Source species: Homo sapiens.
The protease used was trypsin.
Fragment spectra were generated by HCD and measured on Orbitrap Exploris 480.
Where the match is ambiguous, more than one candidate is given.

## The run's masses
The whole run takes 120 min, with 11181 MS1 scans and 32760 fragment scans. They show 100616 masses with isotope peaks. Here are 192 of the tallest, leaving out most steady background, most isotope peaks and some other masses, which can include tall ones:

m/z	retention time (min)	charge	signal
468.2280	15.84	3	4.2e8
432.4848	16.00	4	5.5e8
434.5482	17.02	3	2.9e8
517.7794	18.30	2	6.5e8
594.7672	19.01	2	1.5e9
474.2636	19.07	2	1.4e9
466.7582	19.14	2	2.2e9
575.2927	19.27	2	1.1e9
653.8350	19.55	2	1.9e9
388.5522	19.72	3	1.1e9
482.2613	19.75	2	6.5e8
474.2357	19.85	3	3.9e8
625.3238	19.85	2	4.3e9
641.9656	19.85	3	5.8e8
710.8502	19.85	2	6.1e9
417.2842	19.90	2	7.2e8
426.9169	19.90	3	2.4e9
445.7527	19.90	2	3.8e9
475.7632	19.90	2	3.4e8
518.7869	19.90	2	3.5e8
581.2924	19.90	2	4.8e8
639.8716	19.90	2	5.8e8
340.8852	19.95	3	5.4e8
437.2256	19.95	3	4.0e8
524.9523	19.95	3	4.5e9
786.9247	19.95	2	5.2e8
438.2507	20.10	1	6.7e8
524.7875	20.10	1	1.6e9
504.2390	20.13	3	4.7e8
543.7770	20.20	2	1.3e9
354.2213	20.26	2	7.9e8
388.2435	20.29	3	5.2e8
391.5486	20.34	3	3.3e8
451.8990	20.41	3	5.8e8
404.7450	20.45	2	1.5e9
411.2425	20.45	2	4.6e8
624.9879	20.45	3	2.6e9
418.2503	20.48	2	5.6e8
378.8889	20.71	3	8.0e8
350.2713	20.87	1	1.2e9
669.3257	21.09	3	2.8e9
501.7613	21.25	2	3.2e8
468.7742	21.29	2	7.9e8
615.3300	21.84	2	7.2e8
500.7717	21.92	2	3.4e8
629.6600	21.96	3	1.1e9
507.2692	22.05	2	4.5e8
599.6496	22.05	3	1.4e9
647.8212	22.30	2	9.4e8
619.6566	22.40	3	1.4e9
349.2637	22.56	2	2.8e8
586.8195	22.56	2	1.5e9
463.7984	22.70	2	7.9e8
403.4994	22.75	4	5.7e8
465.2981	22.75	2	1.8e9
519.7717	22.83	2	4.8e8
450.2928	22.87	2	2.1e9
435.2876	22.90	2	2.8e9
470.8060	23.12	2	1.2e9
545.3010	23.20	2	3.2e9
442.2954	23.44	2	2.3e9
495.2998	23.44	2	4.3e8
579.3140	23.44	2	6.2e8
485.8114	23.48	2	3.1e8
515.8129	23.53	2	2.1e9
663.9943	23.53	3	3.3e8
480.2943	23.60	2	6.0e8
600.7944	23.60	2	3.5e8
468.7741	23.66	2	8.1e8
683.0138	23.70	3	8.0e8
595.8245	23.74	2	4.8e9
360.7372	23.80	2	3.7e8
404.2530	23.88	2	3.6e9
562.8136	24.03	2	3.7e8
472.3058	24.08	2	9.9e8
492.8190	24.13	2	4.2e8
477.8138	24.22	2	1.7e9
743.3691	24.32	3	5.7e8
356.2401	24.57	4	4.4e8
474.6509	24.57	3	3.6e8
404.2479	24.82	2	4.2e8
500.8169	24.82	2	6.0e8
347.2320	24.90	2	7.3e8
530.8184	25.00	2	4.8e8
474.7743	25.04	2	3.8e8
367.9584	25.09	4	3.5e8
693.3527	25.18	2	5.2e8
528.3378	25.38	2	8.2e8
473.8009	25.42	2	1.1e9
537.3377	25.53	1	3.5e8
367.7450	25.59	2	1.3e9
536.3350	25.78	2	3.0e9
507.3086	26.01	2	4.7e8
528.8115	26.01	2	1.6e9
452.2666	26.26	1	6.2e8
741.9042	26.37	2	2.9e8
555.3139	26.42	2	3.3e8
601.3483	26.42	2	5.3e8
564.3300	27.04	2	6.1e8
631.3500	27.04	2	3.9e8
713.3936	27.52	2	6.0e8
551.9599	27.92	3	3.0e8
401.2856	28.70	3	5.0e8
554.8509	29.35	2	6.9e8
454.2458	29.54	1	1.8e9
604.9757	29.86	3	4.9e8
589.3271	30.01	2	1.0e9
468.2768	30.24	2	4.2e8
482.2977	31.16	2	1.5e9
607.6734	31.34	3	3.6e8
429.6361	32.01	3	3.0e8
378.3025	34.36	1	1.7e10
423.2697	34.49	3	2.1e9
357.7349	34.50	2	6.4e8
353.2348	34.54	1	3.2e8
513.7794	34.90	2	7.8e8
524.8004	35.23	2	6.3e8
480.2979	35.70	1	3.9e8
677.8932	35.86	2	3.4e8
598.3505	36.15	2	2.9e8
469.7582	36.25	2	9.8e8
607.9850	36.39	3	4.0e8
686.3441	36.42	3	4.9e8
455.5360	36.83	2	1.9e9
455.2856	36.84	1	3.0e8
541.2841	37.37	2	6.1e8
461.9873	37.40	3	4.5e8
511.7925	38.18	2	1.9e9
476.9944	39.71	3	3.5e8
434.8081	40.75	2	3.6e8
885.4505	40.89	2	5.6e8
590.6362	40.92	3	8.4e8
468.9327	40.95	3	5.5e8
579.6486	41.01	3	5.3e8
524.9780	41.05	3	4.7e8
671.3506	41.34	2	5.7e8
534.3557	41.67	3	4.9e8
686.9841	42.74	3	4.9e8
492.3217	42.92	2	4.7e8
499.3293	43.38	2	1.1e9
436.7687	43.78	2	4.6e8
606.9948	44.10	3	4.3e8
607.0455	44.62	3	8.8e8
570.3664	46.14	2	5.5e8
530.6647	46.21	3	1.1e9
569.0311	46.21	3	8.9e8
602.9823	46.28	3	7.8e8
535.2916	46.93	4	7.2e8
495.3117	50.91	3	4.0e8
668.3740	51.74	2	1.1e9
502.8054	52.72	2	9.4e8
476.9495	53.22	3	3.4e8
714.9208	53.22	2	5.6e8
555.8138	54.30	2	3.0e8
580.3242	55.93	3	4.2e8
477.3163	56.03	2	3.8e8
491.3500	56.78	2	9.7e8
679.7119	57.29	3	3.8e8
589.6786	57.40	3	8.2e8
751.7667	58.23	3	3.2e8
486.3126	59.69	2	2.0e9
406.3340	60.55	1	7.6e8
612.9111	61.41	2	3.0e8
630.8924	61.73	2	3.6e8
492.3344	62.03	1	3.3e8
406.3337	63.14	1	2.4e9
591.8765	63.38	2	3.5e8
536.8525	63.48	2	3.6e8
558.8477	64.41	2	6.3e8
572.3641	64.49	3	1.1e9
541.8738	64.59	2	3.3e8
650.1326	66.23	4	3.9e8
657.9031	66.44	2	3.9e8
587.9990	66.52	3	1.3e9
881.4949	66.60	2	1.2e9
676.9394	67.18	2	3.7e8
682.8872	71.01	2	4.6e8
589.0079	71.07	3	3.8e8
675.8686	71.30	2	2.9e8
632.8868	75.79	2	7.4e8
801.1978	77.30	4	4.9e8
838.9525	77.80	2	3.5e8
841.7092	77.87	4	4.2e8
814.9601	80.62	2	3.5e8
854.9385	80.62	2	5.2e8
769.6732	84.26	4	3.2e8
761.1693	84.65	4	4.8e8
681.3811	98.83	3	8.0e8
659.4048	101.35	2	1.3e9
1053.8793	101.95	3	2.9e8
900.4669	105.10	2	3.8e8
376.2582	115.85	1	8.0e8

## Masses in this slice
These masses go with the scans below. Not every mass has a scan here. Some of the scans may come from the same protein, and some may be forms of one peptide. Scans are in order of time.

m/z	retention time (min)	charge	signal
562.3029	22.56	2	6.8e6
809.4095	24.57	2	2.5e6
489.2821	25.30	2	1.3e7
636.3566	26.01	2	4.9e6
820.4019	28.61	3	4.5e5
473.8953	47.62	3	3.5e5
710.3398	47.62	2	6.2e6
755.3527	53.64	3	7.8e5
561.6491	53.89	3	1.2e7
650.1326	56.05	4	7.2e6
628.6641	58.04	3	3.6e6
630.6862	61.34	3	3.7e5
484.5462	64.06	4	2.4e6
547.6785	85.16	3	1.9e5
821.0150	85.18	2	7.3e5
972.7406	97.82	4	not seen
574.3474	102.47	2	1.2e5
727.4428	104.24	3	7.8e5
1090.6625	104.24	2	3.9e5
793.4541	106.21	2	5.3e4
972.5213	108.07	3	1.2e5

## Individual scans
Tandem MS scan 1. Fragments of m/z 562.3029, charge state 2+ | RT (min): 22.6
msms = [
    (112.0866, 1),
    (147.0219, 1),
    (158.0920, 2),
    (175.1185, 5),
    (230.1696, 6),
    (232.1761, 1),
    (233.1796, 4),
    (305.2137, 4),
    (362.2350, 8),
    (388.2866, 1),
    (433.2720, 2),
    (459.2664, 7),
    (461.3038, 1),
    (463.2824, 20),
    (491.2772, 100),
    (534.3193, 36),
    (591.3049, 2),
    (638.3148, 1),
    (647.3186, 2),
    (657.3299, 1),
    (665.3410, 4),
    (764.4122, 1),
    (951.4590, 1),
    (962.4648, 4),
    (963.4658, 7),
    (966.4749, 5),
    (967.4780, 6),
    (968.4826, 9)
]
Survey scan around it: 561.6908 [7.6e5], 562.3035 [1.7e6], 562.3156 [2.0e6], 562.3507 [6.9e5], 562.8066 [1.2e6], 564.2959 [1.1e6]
Proposed sequence: (tmtpro)-STGDVAGGR
Chance of being right: 85%
Alternative assignments: something unlisted (confidence 15%)
Source protein: Dipeptidyl peptidase 3 (DPP3, Q9NY33)
Fragment annotation:
112.0866  immonium R-NH3
158.0920  y1-NH3
175.1185  y1
305.2137  intact tag
459.2664  y5
665.3410  b4
764.4122  b5

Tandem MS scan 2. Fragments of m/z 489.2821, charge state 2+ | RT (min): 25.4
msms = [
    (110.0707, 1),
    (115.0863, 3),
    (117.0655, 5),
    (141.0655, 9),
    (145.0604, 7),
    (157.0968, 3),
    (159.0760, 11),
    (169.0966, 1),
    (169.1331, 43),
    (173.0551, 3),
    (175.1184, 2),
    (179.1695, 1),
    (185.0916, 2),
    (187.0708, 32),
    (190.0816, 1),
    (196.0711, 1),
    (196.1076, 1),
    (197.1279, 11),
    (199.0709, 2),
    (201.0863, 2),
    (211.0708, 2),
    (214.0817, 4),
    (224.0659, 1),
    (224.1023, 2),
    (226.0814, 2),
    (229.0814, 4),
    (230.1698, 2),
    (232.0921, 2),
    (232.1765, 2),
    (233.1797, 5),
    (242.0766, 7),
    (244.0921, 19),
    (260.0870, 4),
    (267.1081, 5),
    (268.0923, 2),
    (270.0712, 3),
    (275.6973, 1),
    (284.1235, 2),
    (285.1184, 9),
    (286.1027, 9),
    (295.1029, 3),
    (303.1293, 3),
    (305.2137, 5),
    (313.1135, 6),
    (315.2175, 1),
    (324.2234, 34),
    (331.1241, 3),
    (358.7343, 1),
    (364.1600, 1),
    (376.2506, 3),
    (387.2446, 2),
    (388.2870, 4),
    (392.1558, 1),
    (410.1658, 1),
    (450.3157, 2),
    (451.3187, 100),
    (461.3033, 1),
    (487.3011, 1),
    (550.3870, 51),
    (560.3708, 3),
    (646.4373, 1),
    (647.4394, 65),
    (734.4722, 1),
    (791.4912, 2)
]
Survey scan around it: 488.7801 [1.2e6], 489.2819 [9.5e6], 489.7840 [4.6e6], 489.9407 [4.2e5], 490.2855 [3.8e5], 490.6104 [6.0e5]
Proposed sequence: ADGSPVK(tmtpro)
Chance of being right: 98%
Source protein: Immunoglobulin lambda-1 light chain (P0DOX8) (or a close relative)
Fragment annotation:
117.0655  internal GS-CO
145.0604  internal GS
157.0968  internal SP-CO
159.0760  a2
169.1331  internal PV-CO
173.0551  internal DG
185.0916  internal SP
187.0708  b2
197.1279  internal PV
226.0814  b3-H2O
242.0766  internal DGS-H2O
244.0921  b3
260.0870  internal DGS
303.1293  a4
305.2137  intact tag
313.1135  b4-H2O
331.1241  b4
358.7343  y4-H2O 2+
387.2446  y5-H2O 2+
410.1658  b5-H2O
451.3187  y1
550.3870  y2
647.4394  y3
734.4722  y4
791.4912  y5

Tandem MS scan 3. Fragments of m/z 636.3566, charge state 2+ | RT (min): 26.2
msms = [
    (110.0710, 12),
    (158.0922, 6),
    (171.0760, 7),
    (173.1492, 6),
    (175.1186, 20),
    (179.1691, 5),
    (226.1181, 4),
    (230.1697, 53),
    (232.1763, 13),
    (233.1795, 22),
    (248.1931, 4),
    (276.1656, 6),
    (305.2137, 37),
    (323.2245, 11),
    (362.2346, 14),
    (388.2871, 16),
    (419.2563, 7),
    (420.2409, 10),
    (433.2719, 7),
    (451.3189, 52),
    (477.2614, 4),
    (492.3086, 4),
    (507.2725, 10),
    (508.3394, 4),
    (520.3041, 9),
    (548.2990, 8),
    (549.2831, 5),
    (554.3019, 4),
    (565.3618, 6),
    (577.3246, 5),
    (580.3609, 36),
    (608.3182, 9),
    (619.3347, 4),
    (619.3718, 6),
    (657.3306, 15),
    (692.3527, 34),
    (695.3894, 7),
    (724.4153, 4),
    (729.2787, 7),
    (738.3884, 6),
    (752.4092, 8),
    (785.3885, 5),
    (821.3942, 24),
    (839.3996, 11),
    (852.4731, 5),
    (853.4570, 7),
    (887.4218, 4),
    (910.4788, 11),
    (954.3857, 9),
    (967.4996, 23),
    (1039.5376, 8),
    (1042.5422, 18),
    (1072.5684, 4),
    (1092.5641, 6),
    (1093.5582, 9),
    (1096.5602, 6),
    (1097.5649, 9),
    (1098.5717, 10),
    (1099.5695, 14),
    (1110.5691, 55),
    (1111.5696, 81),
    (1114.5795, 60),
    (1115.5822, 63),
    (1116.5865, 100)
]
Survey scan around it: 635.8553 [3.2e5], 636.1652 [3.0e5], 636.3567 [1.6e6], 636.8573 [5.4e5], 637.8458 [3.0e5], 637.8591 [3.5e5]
Proposed sequence: (tmtpro)-GGTGDEK(tmtpro)
Chance of being right: 99%
Source protein: Aminoacyl tRNA synthase complex-interacting multifunctional protein 1 (AIMP1, Q12904)
Fragment annotation:
305.2137  intact tag
362.2346  b1
419.2563  b2
451.3189  y1
492.3086  a3
520.3041  b3
577.3246  b4
580.3609  y2
692.3527  b5
695.3894  y3
752.4092  y4
821.3942  b6
853.4570  y5
910.4788  y6

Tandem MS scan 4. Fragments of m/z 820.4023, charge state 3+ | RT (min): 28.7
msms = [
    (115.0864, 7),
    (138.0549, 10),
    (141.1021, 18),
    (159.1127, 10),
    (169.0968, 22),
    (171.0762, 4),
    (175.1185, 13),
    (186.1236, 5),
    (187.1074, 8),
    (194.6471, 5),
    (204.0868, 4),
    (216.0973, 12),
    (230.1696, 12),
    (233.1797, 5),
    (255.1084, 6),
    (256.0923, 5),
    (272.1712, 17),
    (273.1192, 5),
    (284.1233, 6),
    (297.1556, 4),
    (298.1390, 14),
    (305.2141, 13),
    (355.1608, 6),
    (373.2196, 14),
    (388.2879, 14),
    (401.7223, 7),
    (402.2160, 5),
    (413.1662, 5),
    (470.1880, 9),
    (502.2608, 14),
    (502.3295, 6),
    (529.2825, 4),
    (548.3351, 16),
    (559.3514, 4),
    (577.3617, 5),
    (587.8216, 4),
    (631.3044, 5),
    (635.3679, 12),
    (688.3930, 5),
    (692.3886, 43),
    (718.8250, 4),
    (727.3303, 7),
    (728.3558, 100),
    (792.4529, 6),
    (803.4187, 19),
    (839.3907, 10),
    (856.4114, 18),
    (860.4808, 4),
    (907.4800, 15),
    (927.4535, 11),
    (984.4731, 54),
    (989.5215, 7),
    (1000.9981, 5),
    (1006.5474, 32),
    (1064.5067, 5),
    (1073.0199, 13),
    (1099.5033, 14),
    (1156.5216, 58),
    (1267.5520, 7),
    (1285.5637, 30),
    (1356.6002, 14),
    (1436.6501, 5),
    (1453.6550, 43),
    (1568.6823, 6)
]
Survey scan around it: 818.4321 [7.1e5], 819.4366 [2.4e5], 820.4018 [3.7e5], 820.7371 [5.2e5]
Proposed sequence: VSQGSK(tmtpro)DPAEGDGAQPEETPR
Chance of being right: 99%
Source protein: Neutral alpha-glucosidase AB (GANAB, Q14697)
Fragment annotation:
159.1127  a2
169.0968  b2-H2O
175.1185  y1
187.1074  b2
216.0973  internal SQ
255.1084  internal SQG-H2O
272.1712  y2
273.1192  internal SQG
284.1233  internal DPA
297.1556  b3-H2O
298.1390  b3-NH3
305.2141  intact tag
355.1608  b4-NH3
373.2196  y3
413.1662  internal DPAE
470.1880  internal PAEGD
502.2608  y4
548.3351  internal K(tmtpro)D
559.3514  internal GSK(tmtpro)-H2O
577.3617  internal GSK(tmtpro)
587.8216  b9 2+
631.3044  y5
635.3679  internal SK(tmtpro)D
692.3886  internal GSK(tmtpro)D
727.3303  y14 2+
728.3558  y6
839.3907  y7-NH3
856.4114  y7
927.4535  y8
984.4731  y9
989.5215  b7-NH3
1000.9981  y16 2+
1006.5474  b7
1064.5067  y18-NH3 2+
1073.0199  y18 2+
1099.5033  y10
1156.5216  y11
1267.5520  y12-H2O
1285.5637  y12
1356.6002  y13
1453.6550  y14
1568.6823  y15

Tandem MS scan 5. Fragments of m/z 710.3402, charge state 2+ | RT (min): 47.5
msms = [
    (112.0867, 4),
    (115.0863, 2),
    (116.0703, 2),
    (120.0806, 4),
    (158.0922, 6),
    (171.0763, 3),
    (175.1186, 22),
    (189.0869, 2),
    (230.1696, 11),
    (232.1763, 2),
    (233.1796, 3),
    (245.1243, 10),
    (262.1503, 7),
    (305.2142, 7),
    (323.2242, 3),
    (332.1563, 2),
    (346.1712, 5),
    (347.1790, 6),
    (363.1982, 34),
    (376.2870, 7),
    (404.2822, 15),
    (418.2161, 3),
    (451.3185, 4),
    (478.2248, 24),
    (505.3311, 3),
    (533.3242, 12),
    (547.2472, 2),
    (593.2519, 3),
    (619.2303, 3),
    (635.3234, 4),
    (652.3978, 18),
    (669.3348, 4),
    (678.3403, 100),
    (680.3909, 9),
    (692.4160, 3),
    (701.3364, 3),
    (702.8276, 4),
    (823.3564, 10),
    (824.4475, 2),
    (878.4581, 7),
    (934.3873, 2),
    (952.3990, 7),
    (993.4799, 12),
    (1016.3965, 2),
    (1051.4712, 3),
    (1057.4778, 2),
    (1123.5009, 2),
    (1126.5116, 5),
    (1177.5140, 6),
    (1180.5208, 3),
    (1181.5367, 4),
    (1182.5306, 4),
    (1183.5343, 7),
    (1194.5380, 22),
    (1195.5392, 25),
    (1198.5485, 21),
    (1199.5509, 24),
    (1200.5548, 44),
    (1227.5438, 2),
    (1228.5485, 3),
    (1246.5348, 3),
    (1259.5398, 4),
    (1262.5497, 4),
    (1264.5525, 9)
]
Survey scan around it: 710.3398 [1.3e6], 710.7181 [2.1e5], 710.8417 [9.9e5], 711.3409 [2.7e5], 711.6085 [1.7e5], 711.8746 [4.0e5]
Proposed sequence: (tmtpro)-VEFM(ox)DDTSR
Chance of being right: 99%
Source protein: Small ribosomal subunit protein eS28 (RPS28, P62857)
Fragment annotation:
112.0867  immonium R-NH3
120.0806  immonium F
158.0922  y1-NH3
175.1186  y1
245.1243  y2-NH3
262.1503  y2
305.2142  intact tag
346.1712  y3-NH3
363.1982  y3
376.2870  a1
404.2822  b1
478.2248  y4
505.3311  a2
533.3242  b2
593.2519  y5
652.3978  a3
678.3403  precursor-CH4SO 2+
680.3909  b3
701.3364  precursor-H2O 2+
823.3564  y7-CH4SO
878.4581  b5-CH4SO
952.3990  y8-CH4SO
993.4799  b6-CH4SO
1016.3965  y8
1057.4778  b6
1227.5438  b8-H2O

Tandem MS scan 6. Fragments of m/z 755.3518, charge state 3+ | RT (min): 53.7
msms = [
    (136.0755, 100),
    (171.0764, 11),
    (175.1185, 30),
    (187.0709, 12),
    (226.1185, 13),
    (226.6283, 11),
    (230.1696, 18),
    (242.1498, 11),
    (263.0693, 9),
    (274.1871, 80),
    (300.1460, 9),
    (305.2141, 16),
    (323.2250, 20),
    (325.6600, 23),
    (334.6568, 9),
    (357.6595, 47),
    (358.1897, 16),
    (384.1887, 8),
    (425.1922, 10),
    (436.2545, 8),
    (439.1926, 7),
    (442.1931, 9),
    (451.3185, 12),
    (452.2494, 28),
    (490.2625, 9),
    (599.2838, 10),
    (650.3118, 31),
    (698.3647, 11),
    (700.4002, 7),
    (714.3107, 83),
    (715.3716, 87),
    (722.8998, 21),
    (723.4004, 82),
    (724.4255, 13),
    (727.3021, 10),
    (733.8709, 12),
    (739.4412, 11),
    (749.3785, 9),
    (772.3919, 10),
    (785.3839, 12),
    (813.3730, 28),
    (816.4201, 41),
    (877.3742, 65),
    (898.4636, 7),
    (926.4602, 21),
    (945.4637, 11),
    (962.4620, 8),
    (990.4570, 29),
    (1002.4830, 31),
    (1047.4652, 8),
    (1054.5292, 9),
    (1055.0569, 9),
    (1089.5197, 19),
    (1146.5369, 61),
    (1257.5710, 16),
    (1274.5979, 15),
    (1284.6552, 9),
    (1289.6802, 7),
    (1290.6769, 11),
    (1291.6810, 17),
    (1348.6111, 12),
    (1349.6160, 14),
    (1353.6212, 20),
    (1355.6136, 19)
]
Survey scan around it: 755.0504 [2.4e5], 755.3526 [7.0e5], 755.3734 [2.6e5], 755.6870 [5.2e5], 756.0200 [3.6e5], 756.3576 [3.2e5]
Proposed sequence: (tmtpro)-M(ox)M(ox)DYLQGSGETPQTDVR
Chance of being right: 99%
Source protein: Neutral alpha-glucosidase AB (GANAB, Q14697)
Fragment annotation:
136.0755  immonium Y
175.1185  y1
187.0709  internal GE
226.1185  internal PQ
242.1498  internal LQ
263.0693  internal M(ox)D
274.1871  y2
305.2141  intact tag
358.1897  y6 2+
442.1931  internal PQTD
452.2494  b1
490.2625  y4
599.2838  b2
650.3118  b3-CH4SO
714.3107  b3
715.3716  y6
813.3730  b4-CH4SO
816.4201  y7
877.3742  b4
926.4602  b5-CH4SO
945.4637  y8
962.4620  a5
990.4570  b5
1002.4830  y9
1089.5197  y10
1146.5369  y11
1257.5710  y12-NH3
1274.5979  y12

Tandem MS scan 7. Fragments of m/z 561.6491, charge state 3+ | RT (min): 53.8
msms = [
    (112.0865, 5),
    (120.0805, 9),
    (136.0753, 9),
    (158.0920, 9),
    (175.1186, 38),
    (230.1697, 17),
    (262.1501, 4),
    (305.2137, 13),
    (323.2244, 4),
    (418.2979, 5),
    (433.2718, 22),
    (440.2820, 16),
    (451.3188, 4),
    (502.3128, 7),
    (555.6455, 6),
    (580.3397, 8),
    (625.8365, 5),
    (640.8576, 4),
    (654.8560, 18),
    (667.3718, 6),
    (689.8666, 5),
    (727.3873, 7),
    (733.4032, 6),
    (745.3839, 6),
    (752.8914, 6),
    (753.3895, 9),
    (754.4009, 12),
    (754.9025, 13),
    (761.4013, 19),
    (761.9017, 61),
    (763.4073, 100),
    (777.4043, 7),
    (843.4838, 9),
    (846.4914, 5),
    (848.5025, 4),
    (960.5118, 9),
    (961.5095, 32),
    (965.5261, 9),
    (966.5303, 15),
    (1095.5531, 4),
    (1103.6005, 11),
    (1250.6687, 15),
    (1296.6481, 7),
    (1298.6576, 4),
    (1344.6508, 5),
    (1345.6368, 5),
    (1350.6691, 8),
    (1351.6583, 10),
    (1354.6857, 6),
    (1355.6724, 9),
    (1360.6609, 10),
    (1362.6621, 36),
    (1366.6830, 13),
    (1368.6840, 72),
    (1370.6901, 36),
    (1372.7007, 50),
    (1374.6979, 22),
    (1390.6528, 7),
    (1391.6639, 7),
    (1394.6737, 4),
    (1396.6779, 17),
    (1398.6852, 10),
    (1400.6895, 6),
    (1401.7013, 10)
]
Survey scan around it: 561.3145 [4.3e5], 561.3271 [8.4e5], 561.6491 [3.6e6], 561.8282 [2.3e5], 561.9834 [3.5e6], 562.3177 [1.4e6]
Proposed sequence: (tmtpro)-QFVEHASEK(tmtpro)
Chance of being right: 85%
Alternative assignments: something unlisted (confidence 15%)
Source protein: Mitofusin-2 (MFN2, O95140)
Fragment annotation:
120.0805  immonium F
305.2137  intact tag
433.2718  b1
451.3188  y1
555.6455  precursor-H2O 3+
580.3397  b2
625.8365  y8 2+
1250.6687  y8

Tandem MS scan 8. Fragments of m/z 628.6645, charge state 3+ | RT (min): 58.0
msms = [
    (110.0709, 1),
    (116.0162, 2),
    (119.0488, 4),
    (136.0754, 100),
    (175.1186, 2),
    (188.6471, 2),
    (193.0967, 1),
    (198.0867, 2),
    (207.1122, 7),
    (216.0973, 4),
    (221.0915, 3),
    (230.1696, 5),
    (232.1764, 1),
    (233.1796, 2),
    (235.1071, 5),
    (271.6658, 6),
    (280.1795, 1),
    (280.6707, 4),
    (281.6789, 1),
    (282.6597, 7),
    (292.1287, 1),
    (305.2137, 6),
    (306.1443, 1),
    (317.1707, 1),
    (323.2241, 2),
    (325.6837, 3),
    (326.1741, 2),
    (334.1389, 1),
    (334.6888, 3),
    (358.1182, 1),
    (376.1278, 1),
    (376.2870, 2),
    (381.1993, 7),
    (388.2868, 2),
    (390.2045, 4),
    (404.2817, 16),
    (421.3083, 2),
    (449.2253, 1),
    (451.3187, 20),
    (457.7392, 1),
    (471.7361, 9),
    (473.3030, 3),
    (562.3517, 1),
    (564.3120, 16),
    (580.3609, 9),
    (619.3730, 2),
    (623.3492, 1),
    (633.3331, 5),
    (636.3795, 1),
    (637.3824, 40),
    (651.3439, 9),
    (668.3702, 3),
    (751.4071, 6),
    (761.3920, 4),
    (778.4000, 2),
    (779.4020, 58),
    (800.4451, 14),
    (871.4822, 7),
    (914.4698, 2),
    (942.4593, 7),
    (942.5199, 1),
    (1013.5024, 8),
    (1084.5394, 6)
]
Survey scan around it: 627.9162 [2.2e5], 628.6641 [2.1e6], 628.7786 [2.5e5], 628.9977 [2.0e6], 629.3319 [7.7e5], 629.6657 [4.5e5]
Proposed sequence: (tmtpro)-VC(cam)SQYAAYGEK(tmtpro)
Chance of being right: 99%
Source protein: Vitamin D-binding protein (GC, P02774)
Fragment annotation:
136.0754  immonium Y
193.0967  internal YG-CO
198.0867  internal SQ-H2O
207.1122  internal YA-CO
216.0973  internal SQ
221.0915  internal YG
235.1071  internal YA
281.6789  y2-H2O 2+
292.1287  internal QY
305.2137  intact tag
306.1443  internal YAA
358.1182  internal C(cam)SQ-H2O
376.1278  internal C(cam)SQ
376.2870  a1
404.2817  b1
451.3187  y1
562.3517  y2-H2O
564.3120  b2
580.3609  y2
619.3730  y3-H2O
623.3492  a3
633.3331  b3-H2O
637.3824  y3
651.3439  b3
751.4071  a4
761.3920  b4-H2O
779.4020  b4
800.4451  y4
871.4822  y5
914.4698  a5
942.4593  b5
942.5199  y6
1013.5024  b6
1084.5394  b7

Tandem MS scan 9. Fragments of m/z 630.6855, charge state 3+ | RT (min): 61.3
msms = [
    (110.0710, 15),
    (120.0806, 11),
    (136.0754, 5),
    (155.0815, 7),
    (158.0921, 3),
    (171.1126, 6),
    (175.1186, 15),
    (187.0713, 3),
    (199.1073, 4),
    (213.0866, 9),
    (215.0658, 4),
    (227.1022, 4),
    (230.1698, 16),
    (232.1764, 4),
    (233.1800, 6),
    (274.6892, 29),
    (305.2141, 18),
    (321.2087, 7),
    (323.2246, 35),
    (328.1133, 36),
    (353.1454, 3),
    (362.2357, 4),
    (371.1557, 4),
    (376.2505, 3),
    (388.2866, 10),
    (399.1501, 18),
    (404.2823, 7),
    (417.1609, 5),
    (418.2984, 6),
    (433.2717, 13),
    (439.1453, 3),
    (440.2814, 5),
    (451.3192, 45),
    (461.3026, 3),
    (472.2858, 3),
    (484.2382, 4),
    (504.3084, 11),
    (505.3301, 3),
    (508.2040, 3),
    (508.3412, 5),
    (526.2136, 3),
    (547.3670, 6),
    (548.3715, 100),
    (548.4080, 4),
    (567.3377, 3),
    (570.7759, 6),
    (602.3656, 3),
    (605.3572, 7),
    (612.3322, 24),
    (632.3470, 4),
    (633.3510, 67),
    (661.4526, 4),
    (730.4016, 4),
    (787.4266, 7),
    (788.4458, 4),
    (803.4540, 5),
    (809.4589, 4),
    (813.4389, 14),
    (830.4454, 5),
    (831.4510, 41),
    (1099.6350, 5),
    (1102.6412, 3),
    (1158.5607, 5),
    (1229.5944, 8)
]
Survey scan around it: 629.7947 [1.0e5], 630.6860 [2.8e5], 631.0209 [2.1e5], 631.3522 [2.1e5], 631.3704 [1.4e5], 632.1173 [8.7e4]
Proposed sequence: (tmtpro)-QAEPTPDDALPK(tmtpro)
Chance of being right: 99%
Source protein: Protein VAC14 homolog (VAC14, Q08AM6)
Fragment annotation:
171.1126  internal PT-CO
187.0713  internal DA
199.1073  internal PT
213.0866  internal PD
227.1022  internal EP
274.6892  y2 2+
305.2141  intact tag
328.1133  internal PDD
399.1501  internal PDDA
433.2717  b1
451.3192  y1
504.3084  b2
526.2136  internal PTPDD
548.3715  y2
605.3572  a3
633.3510  b3
661.4526  y3
730.4016  b4
803.4540  a5
813.4389  b5-H2O
831.4510  b5
1158.5607  b8
1229.5944  b9

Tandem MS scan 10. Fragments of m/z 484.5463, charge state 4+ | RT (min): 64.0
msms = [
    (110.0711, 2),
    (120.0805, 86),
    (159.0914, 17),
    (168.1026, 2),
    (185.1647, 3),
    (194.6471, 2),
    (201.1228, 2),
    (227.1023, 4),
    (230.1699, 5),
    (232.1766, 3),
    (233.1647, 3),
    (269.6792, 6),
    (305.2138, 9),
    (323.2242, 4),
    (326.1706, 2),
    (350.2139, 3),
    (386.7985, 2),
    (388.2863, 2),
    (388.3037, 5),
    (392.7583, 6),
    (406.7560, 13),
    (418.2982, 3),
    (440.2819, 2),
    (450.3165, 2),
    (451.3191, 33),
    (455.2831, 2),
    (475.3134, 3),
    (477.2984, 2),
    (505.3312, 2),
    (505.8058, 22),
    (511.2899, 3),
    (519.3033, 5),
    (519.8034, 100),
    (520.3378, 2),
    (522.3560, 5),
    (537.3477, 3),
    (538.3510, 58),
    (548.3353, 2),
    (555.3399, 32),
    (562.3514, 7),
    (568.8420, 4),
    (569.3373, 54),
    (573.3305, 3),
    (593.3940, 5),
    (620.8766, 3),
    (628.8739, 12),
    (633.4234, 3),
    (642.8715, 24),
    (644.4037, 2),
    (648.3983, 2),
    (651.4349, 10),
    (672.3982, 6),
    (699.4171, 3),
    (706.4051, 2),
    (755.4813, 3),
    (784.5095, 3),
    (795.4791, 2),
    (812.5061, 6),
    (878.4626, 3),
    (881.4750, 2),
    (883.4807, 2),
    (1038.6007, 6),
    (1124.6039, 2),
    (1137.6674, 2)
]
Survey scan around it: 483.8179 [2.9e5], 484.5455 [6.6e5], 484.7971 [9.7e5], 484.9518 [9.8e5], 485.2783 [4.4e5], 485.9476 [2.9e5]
Proposed sequence: (tmtpro)-RTHLPEVFLSK(tmtpro)
Chance of being right: 99%
Source protein: Vitamin D-binding protein (GC, P02774)
Fragment annotation:
110.0711  immonium H
120.0805  immonium F
201.1228  internal LS
227.1023  internal PE
269.6792  y2 2+
305.2138  intact tag
326.1706  internal PEV
350.2139  b3 2+
406.7560  b4 2+
440.2819  y5-H2O 2+
451.3191  y1
455.2831  b5 2+
511.2899  b6-NH3 2+
519.8034  b6 2+
520.3378  y2-H2O
538.3510  y2
569.3373  b7 2+
633.4234  y3-H2O
642.8715  b8 2+
651.4349  y3
699.4171  b3
784.5095  a4
795.4791  b4-NH3
812.5061  b4
1038.6007  b6
1137.6674  b7

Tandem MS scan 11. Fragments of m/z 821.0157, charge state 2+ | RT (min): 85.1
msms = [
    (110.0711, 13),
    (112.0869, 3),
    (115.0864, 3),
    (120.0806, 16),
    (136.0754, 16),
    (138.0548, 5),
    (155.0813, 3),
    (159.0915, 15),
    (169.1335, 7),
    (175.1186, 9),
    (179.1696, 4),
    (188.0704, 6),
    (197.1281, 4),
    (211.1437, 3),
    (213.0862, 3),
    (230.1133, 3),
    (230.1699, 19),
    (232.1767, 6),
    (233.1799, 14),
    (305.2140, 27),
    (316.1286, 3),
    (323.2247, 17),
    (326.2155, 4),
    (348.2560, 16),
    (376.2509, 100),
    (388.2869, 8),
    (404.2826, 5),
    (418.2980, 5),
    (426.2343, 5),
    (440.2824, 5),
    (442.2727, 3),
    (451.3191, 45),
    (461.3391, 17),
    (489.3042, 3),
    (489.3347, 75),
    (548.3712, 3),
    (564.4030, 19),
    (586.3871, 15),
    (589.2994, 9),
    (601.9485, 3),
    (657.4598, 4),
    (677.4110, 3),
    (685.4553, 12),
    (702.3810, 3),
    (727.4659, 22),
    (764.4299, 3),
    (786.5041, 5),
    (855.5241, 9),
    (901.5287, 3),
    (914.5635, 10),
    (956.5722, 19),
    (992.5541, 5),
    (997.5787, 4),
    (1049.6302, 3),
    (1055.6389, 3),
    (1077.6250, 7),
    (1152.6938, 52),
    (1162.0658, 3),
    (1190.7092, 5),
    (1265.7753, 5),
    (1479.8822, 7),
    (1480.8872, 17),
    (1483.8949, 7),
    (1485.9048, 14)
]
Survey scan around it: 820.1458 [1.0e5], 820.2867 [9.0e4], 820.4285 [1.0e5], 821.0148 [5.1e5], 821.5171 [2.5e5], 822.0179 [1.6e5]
Proposed sequence: (tmtpro)-AIPVTQYLK(tmtpro)
Chance of being right: 99%
Source protein: Afamin (AFM, P43652)
Fragment annotation:
136.0754  immonium Y
169.1335  internal PV-CO
197.1281  internal PV
211.1437  internal IP
230.1133  internal TQ
305.2140  intact tag
348.2560  a1
376.2509  b1
426.2343  internal PVTQ
451.3191  y1
461.3391  a2
489.3347  b2
564.4030  y2
586.3871  b3
589.2994  internal PVTQY
657.4598  a4
685.4553  b4
702.3810  internal PVTQYL
727.4659  y3
786.5041  b5
855.5241  y4
914.5635  b6
956.5722  y5
1049.6302  a7
1055.6389  y6
1077.6250  b7
1152.6938  y7
1190.7092  b8
1265.7753  y8

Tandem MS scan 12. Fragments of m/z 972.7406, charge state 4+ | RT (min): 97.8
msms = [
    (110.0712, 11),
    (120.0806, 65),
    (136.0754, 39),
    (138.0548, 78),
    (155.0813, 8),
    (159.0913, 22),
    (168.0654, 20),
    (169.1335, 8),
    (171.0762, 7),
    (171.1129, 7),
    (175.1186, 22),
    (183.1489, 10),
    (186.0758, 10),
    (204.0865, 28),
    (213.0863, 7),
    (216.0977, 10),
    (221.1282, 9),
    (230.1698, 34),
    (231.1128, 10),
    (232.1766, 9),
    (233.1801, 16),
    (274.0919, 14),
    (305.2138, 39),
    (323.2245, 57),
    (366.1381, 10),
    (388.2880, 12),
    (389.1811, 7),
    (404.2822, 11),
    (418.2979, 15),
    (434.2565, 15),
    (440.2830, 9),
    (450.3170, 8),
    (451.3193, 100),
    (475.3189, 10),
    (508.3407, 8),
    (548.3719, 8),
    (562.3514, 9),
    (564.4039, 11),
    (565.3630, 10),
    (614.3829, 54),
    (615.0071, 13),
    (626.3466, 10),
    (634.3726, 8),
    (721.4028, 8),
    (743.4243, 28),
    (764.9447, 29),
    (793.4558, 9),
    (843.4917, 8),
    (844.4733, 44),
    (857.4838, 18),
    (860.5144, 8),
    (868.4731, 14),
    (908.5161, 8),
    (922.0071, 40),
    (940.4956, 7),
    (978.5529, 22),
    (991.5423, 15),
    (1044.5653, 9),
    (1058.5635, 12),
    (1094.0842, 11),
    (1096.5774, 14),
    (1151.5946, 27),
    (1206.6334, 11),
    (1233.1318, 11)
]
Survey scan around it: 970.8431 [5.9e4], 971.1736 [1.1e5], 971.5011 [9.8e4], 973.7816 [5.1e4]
Proposed sequence: (tmtpro)-ELSSFIDK(tmtpro)GQELC(cam)ADYSENTFTEYK(tmtpro) with an M+1 precursor
Chance of being right: 98%
Source protein: Vitamin D-binding protein (GC, P02774)
Fragment annotation:
120.0806  immonium F
136.0754  immonium Y
216.0977  internal NT
305.2138  intact tag
434.2565  b1
451.3193  y1
614.3829  y2
634.3726  b3
721.4028  b4
743.4243  y3
764.9447  b8 2+
793.4558  b9 2+
844.4733  y4
857.4838  b10 2+
868.4731  b5
922.0071  b11 2+
978.5529  b12 2+
991.5423  y5
1058.5635  b13 2+
1094.0842  b14 2+
1096.5774  b7
1151.5946  b15 2+
1206.6334  y7
1233.1318  b16 2+

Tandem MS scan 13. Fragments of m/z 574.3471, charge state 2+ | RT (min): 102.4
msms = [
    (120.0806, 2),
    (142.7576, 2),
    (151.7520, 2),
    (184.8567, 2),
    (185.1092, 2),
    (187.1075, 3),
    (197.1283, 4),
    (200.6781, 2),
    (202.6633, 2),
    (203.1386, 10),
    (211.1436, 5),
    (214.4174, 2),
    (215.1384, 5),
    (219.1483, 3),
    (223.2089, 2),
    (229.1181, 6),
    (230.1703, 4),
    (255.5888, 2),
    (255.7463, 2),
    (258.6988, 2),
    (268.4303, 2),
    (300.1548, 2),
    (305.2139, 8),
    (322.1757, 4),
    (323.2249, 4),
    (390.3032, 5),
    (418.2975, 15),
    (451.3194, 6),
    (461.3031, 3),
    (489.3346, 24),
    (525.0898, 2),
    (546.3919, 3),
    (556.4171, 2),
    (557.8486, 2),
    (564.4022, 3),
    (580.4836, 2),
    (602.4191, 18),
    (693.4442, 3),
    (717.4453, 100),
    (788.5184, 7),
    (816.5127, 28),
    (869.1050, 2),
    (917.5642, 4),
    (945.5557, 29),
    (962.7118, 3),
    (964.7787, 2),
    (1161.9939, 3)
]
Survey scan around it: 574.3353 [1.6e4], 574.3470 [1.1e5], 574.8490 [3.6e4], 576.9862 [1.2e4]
Proposed sequence: no confident match

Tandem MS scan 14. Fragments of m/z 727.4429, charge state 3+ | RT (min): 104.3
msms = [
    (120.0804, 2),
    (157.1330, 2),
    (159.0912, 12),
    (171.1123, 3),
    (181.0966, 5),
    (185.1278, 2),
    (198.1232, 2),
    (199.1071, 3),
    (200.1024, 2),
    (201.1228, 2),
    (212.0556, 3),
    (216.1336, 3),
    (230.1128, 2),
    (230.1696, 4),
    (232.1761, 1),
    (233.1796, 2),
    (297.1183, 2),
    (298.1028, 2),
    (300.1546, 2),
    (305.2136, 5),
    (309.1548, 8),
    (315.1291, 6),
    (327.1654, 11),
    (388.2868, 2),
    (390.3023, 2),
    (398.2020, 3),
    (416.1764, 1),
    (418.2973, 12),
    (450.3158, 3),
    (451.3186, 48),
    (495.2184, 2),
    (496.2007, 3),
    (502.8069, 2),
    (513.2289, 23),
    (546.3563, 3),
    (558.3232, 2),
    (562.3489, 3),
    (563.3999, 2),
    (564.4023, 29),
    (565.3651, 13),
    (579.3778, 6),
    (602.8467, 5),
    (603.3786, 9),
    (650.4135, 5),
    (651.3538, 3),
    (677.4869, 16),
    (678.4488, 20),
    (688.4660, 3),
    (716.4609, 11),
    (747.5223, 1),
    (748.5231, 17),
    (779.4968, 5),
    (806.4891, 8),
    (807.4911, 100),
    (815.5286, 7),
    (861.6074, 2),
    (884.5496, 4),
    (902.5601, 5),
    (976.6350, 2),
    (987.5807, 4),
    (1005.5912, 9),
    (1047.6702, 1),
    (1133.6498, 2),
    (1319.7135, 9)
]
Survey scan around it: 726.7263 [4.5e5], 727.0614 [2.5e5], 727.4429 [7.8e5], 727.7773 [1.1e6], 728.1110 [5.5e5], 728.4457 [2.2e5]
Proposed sequence: (tmtpro)-LFLEPTQADIALLK(tmtpro)
Chance of being right: 99%
Source protein: Apolipoprotein(a) (LPA, P08519)
Fragment annotation:
120.0804  immonium F
157.1330  internal IA-CO
171.1123  internal PT-CO
181.0966  internal PT-H2O
185.1278  internal IA
199.1071  internal PT
200.1024  internal QA
230.1128  internal TQ
300.1546  internal ADI
305.2136  intact tag
309.1548  internal PTQ-H2O
315.1291  internal QAD
327.1654  internal PTQ
390.3023  a1
398.2020  internal PTQA
416.1764  internal TQAD
418.2973  b1
451.3186  y1
513.2289  internal PTQAD
564.4023  y2
565.3651  b2
677.4869  y3
678.4488  b3
748.5231  y4
779.4968  a4
807.4911  b4
861.6074  y5
976.6350  y6
987.5807  b6-H2O
1005.5912  b6
1047.6702  y7
1133.6498  b7
1319.7135  b9

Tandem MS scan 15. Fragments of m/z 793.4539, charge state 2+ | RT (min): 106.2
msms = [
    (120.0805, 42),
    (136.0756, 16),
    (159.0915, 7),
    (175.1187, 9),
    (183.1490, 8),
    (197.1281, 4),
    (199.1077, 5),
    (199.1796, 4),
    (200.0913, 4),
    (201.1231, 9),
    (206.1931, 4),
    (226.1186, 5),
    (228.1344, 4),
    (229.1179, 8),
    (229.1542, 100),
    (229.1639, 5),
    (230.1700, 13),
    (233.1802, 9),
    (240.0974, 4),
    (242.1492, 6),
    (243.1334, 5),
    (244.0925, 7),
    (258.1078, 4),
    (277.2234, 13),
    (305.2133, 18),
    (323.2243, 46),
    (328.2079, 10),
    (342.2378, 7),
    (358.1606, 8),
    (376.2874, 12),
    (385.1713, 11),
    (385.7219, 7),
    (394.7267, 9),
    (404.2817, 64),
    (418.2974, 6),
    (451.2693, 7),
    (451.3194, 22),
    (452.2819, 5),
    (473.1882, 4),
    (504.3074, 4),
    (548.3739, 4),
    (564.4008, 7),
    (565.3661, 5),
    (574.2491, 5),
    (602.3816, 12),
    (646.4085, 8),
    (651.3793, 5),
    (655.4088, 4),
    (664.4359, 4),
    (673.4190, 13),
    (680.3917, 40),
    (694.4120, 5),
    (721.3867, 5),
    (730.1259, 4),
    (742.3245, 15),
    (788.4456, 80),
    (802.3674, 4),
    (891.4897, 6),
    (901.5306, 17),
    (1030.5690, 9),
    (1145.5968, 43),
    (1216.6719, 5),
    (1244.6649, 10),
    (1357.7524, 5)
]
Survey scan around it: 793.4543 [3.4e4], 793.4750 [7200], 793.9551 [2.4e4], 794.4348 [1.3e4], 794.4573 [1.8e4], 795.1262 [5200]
Proposed sequence: (tmtpro)-VPTADLEDVLPL
Chance of being right: 99%
Source protein: Vitamin D-binding protein (GC, P02774)
Fragment annotation:
199.1077  internal PT
201.1231  internal DL-CO
229.1179  internal DL
229.1542  y2
243.1334  internal LE
305.2133  intact tag
342.2378  y3
358.1606  internal DLE
376.2874  a1
385.1713  internal PTAD
404.2817  b1
473.1882  internal DLED
602.3816  b3
655.4088  b4-H2O
673.4190  b4
788.4456  b5
901.5306  b6
1030.5690  b7
1145.5968  b8
1216.6719  a9
1244.6649  b9
1357.7524  b10

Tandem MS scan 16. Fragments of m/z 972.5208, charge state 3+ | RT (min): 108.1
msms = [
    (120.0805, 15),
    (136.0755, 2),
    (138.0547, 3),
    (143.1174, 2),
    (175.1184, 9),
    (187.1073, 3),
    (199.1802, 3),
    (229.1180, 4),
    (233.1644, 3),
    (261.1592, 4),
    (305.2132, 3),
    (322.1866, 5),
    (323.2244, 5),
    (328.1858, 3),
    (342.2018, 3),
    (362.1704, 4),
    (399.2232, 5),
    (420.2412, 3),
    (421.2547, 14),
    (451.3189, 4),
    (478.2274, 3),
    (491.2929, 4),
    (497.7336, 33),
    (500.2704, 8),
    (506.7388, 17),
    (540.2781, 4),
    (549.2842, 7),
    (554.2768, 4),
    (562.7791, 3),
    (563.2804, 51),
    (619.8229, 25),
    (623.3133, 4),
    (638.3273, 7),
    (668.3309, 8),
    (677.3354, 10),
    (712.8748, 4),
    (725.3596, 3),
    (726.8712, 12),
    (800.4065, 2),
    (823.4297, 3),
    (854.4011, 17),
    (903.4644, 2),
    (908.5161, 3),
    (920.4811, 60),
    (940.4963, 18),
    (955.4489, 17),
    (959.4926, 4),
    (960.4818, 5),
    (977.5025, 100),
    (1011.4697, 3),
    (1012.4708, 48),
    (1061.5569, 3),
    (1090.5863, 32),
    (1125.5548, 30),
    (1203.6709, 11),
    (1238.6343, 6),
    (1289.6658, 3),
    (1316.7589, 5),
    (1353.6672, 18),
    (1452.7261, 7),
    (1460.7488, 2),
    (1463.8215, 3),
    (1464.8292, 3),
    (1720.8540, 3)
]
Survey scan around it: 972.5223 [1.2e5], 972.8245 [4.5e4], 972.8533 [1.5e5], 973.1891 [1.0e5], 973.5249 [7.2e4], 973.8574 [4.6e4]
Proposed sequence: (tmtpro)-WM(ox)SETGIIDVFLLLGPSISDVFR
Chance of being right: 99%
Source protein: Neutral alpha-glucosidase AB (GANAB, Q14697)
Fragment annotation:
120.0805  immonium F
175.1184  y1
229.1180  internal ID
233.1644  internal FL-CO
261.1592  internal FL
305.2132  intact tag
322.1866  y2
328.1858  internal IDV
342.2018  internal IID
362.1704  internal DVF
399.2232  internal GIID
421.2547  y3
491.2929  b1
623.3133  y5
638.3273  b2
725.3596  b3
823.4297  y7
854.4011  b4
920.4811  y8
955.4489  b5
959.4926  y9-H2O
960.4818  y9-NH3
977.5025  y9
1012.4708  b6
1061.5569  b7-CH4SO
1090.5863  y10
1125.5548  b7
1203.6709  y11
1238.6343  b8
1289.6658  b9-CH4SO
1316.7589  y12
1353.6672  b9
1452.7261  b10
1463.8215  y13
1464.8292  y13 isotope

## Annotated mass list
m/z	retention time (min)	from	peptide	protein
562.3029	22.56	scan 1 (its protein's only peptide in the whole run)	(tmtpro)-STGDVAGGR	DPP3 (rests on one peptide)
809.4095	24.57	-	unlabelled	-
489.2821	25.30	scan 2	ADGSPVK(tmtpro)	Immunoglobulin lambda-1 light chain (P0DOX8) (or a close relative)
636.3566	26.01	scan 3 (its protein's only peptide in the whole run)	(tmtpro)-GGTGDEK(tmtpro)	AIMP1 (rests on one peptide)
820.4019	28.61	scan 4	VSQGSK(tmtpro)DPAEGDGAQPEETPR	GANAB
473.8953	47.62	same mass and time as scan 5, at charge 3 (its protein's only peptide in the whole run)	(tmtpro)-VEFM(ox)DDTSR	RPS28 (rests on one peptide)
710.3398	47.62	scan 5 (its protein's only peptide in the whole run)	(tmtpro)-VEFM(ox)DDTSR	RPS28 (rests on one peptide)
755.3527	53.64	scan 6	(tmtpro)-M(ox)M(ox)DYLQGSGETPQTDVR	GANAB
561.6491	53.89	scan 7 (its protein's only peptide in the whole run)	(tmtpro)-QFVEHASEK(tmtpro)	MFN2 (rests on one peptide)
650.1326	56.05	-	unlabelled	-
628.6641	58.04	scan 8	(tmtpro)-VC(cam)SQYAAYGEK(tmtpro)	GC
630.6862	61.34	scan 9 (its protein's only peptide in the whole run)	(tmtpro)-QAEPTPDDALPK(tmtpro)	VAC14 (rests on one peptide)
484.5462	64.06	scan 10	(tmtpro)-RTHLPEVFLSK(tmtpro)	GC
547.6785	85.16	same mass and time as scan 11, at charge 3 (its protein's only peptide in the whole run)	(tmtpro)-AIPVTQYLK(tmtpro)	AFM (rests on one peptide)
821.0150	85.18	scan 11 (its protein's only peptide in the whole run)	(tmtpro)-AIPVTQYLK(tmtpro)	AFM (rests on one peptide)
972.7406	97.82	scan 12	(tmtpro)-ELSSFIDK(tmtpro)GQELC(cam)ADYSENTFTEYK(tmtpro) with an M+1 precursor	GC
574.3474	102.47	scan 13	unlabelled	-
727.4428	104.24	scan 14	(tmtpro)-LFLEPTQADIALLK(tmtpro)	LPA
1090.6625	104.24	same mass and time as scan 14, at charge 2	(tmtpro)-LFLEPTQADIALLK(tmtpro)	LPA
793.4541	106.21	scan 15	(tmtpro)-VPTADLEDVLPL	GC
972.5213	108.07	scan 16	(tmtpro)-WM(ox)SETGIIDVFLLLGPSISDVFR	GANAB

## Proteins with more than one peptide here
- Scans 4, 6 and 16: 3 peptides of Neutral alpha-glucosidase AB (GANAB, Q14697). These scans cover residues 186-206 and 338-377 of its 944 residues.
- Scans 8, 10, 12 and 15: 4 peptides of Vitamin D-binding protein (GC, P02774). These scans cover residues 219-229, 243-254, 353-363 and 395-419 of its 474 residues.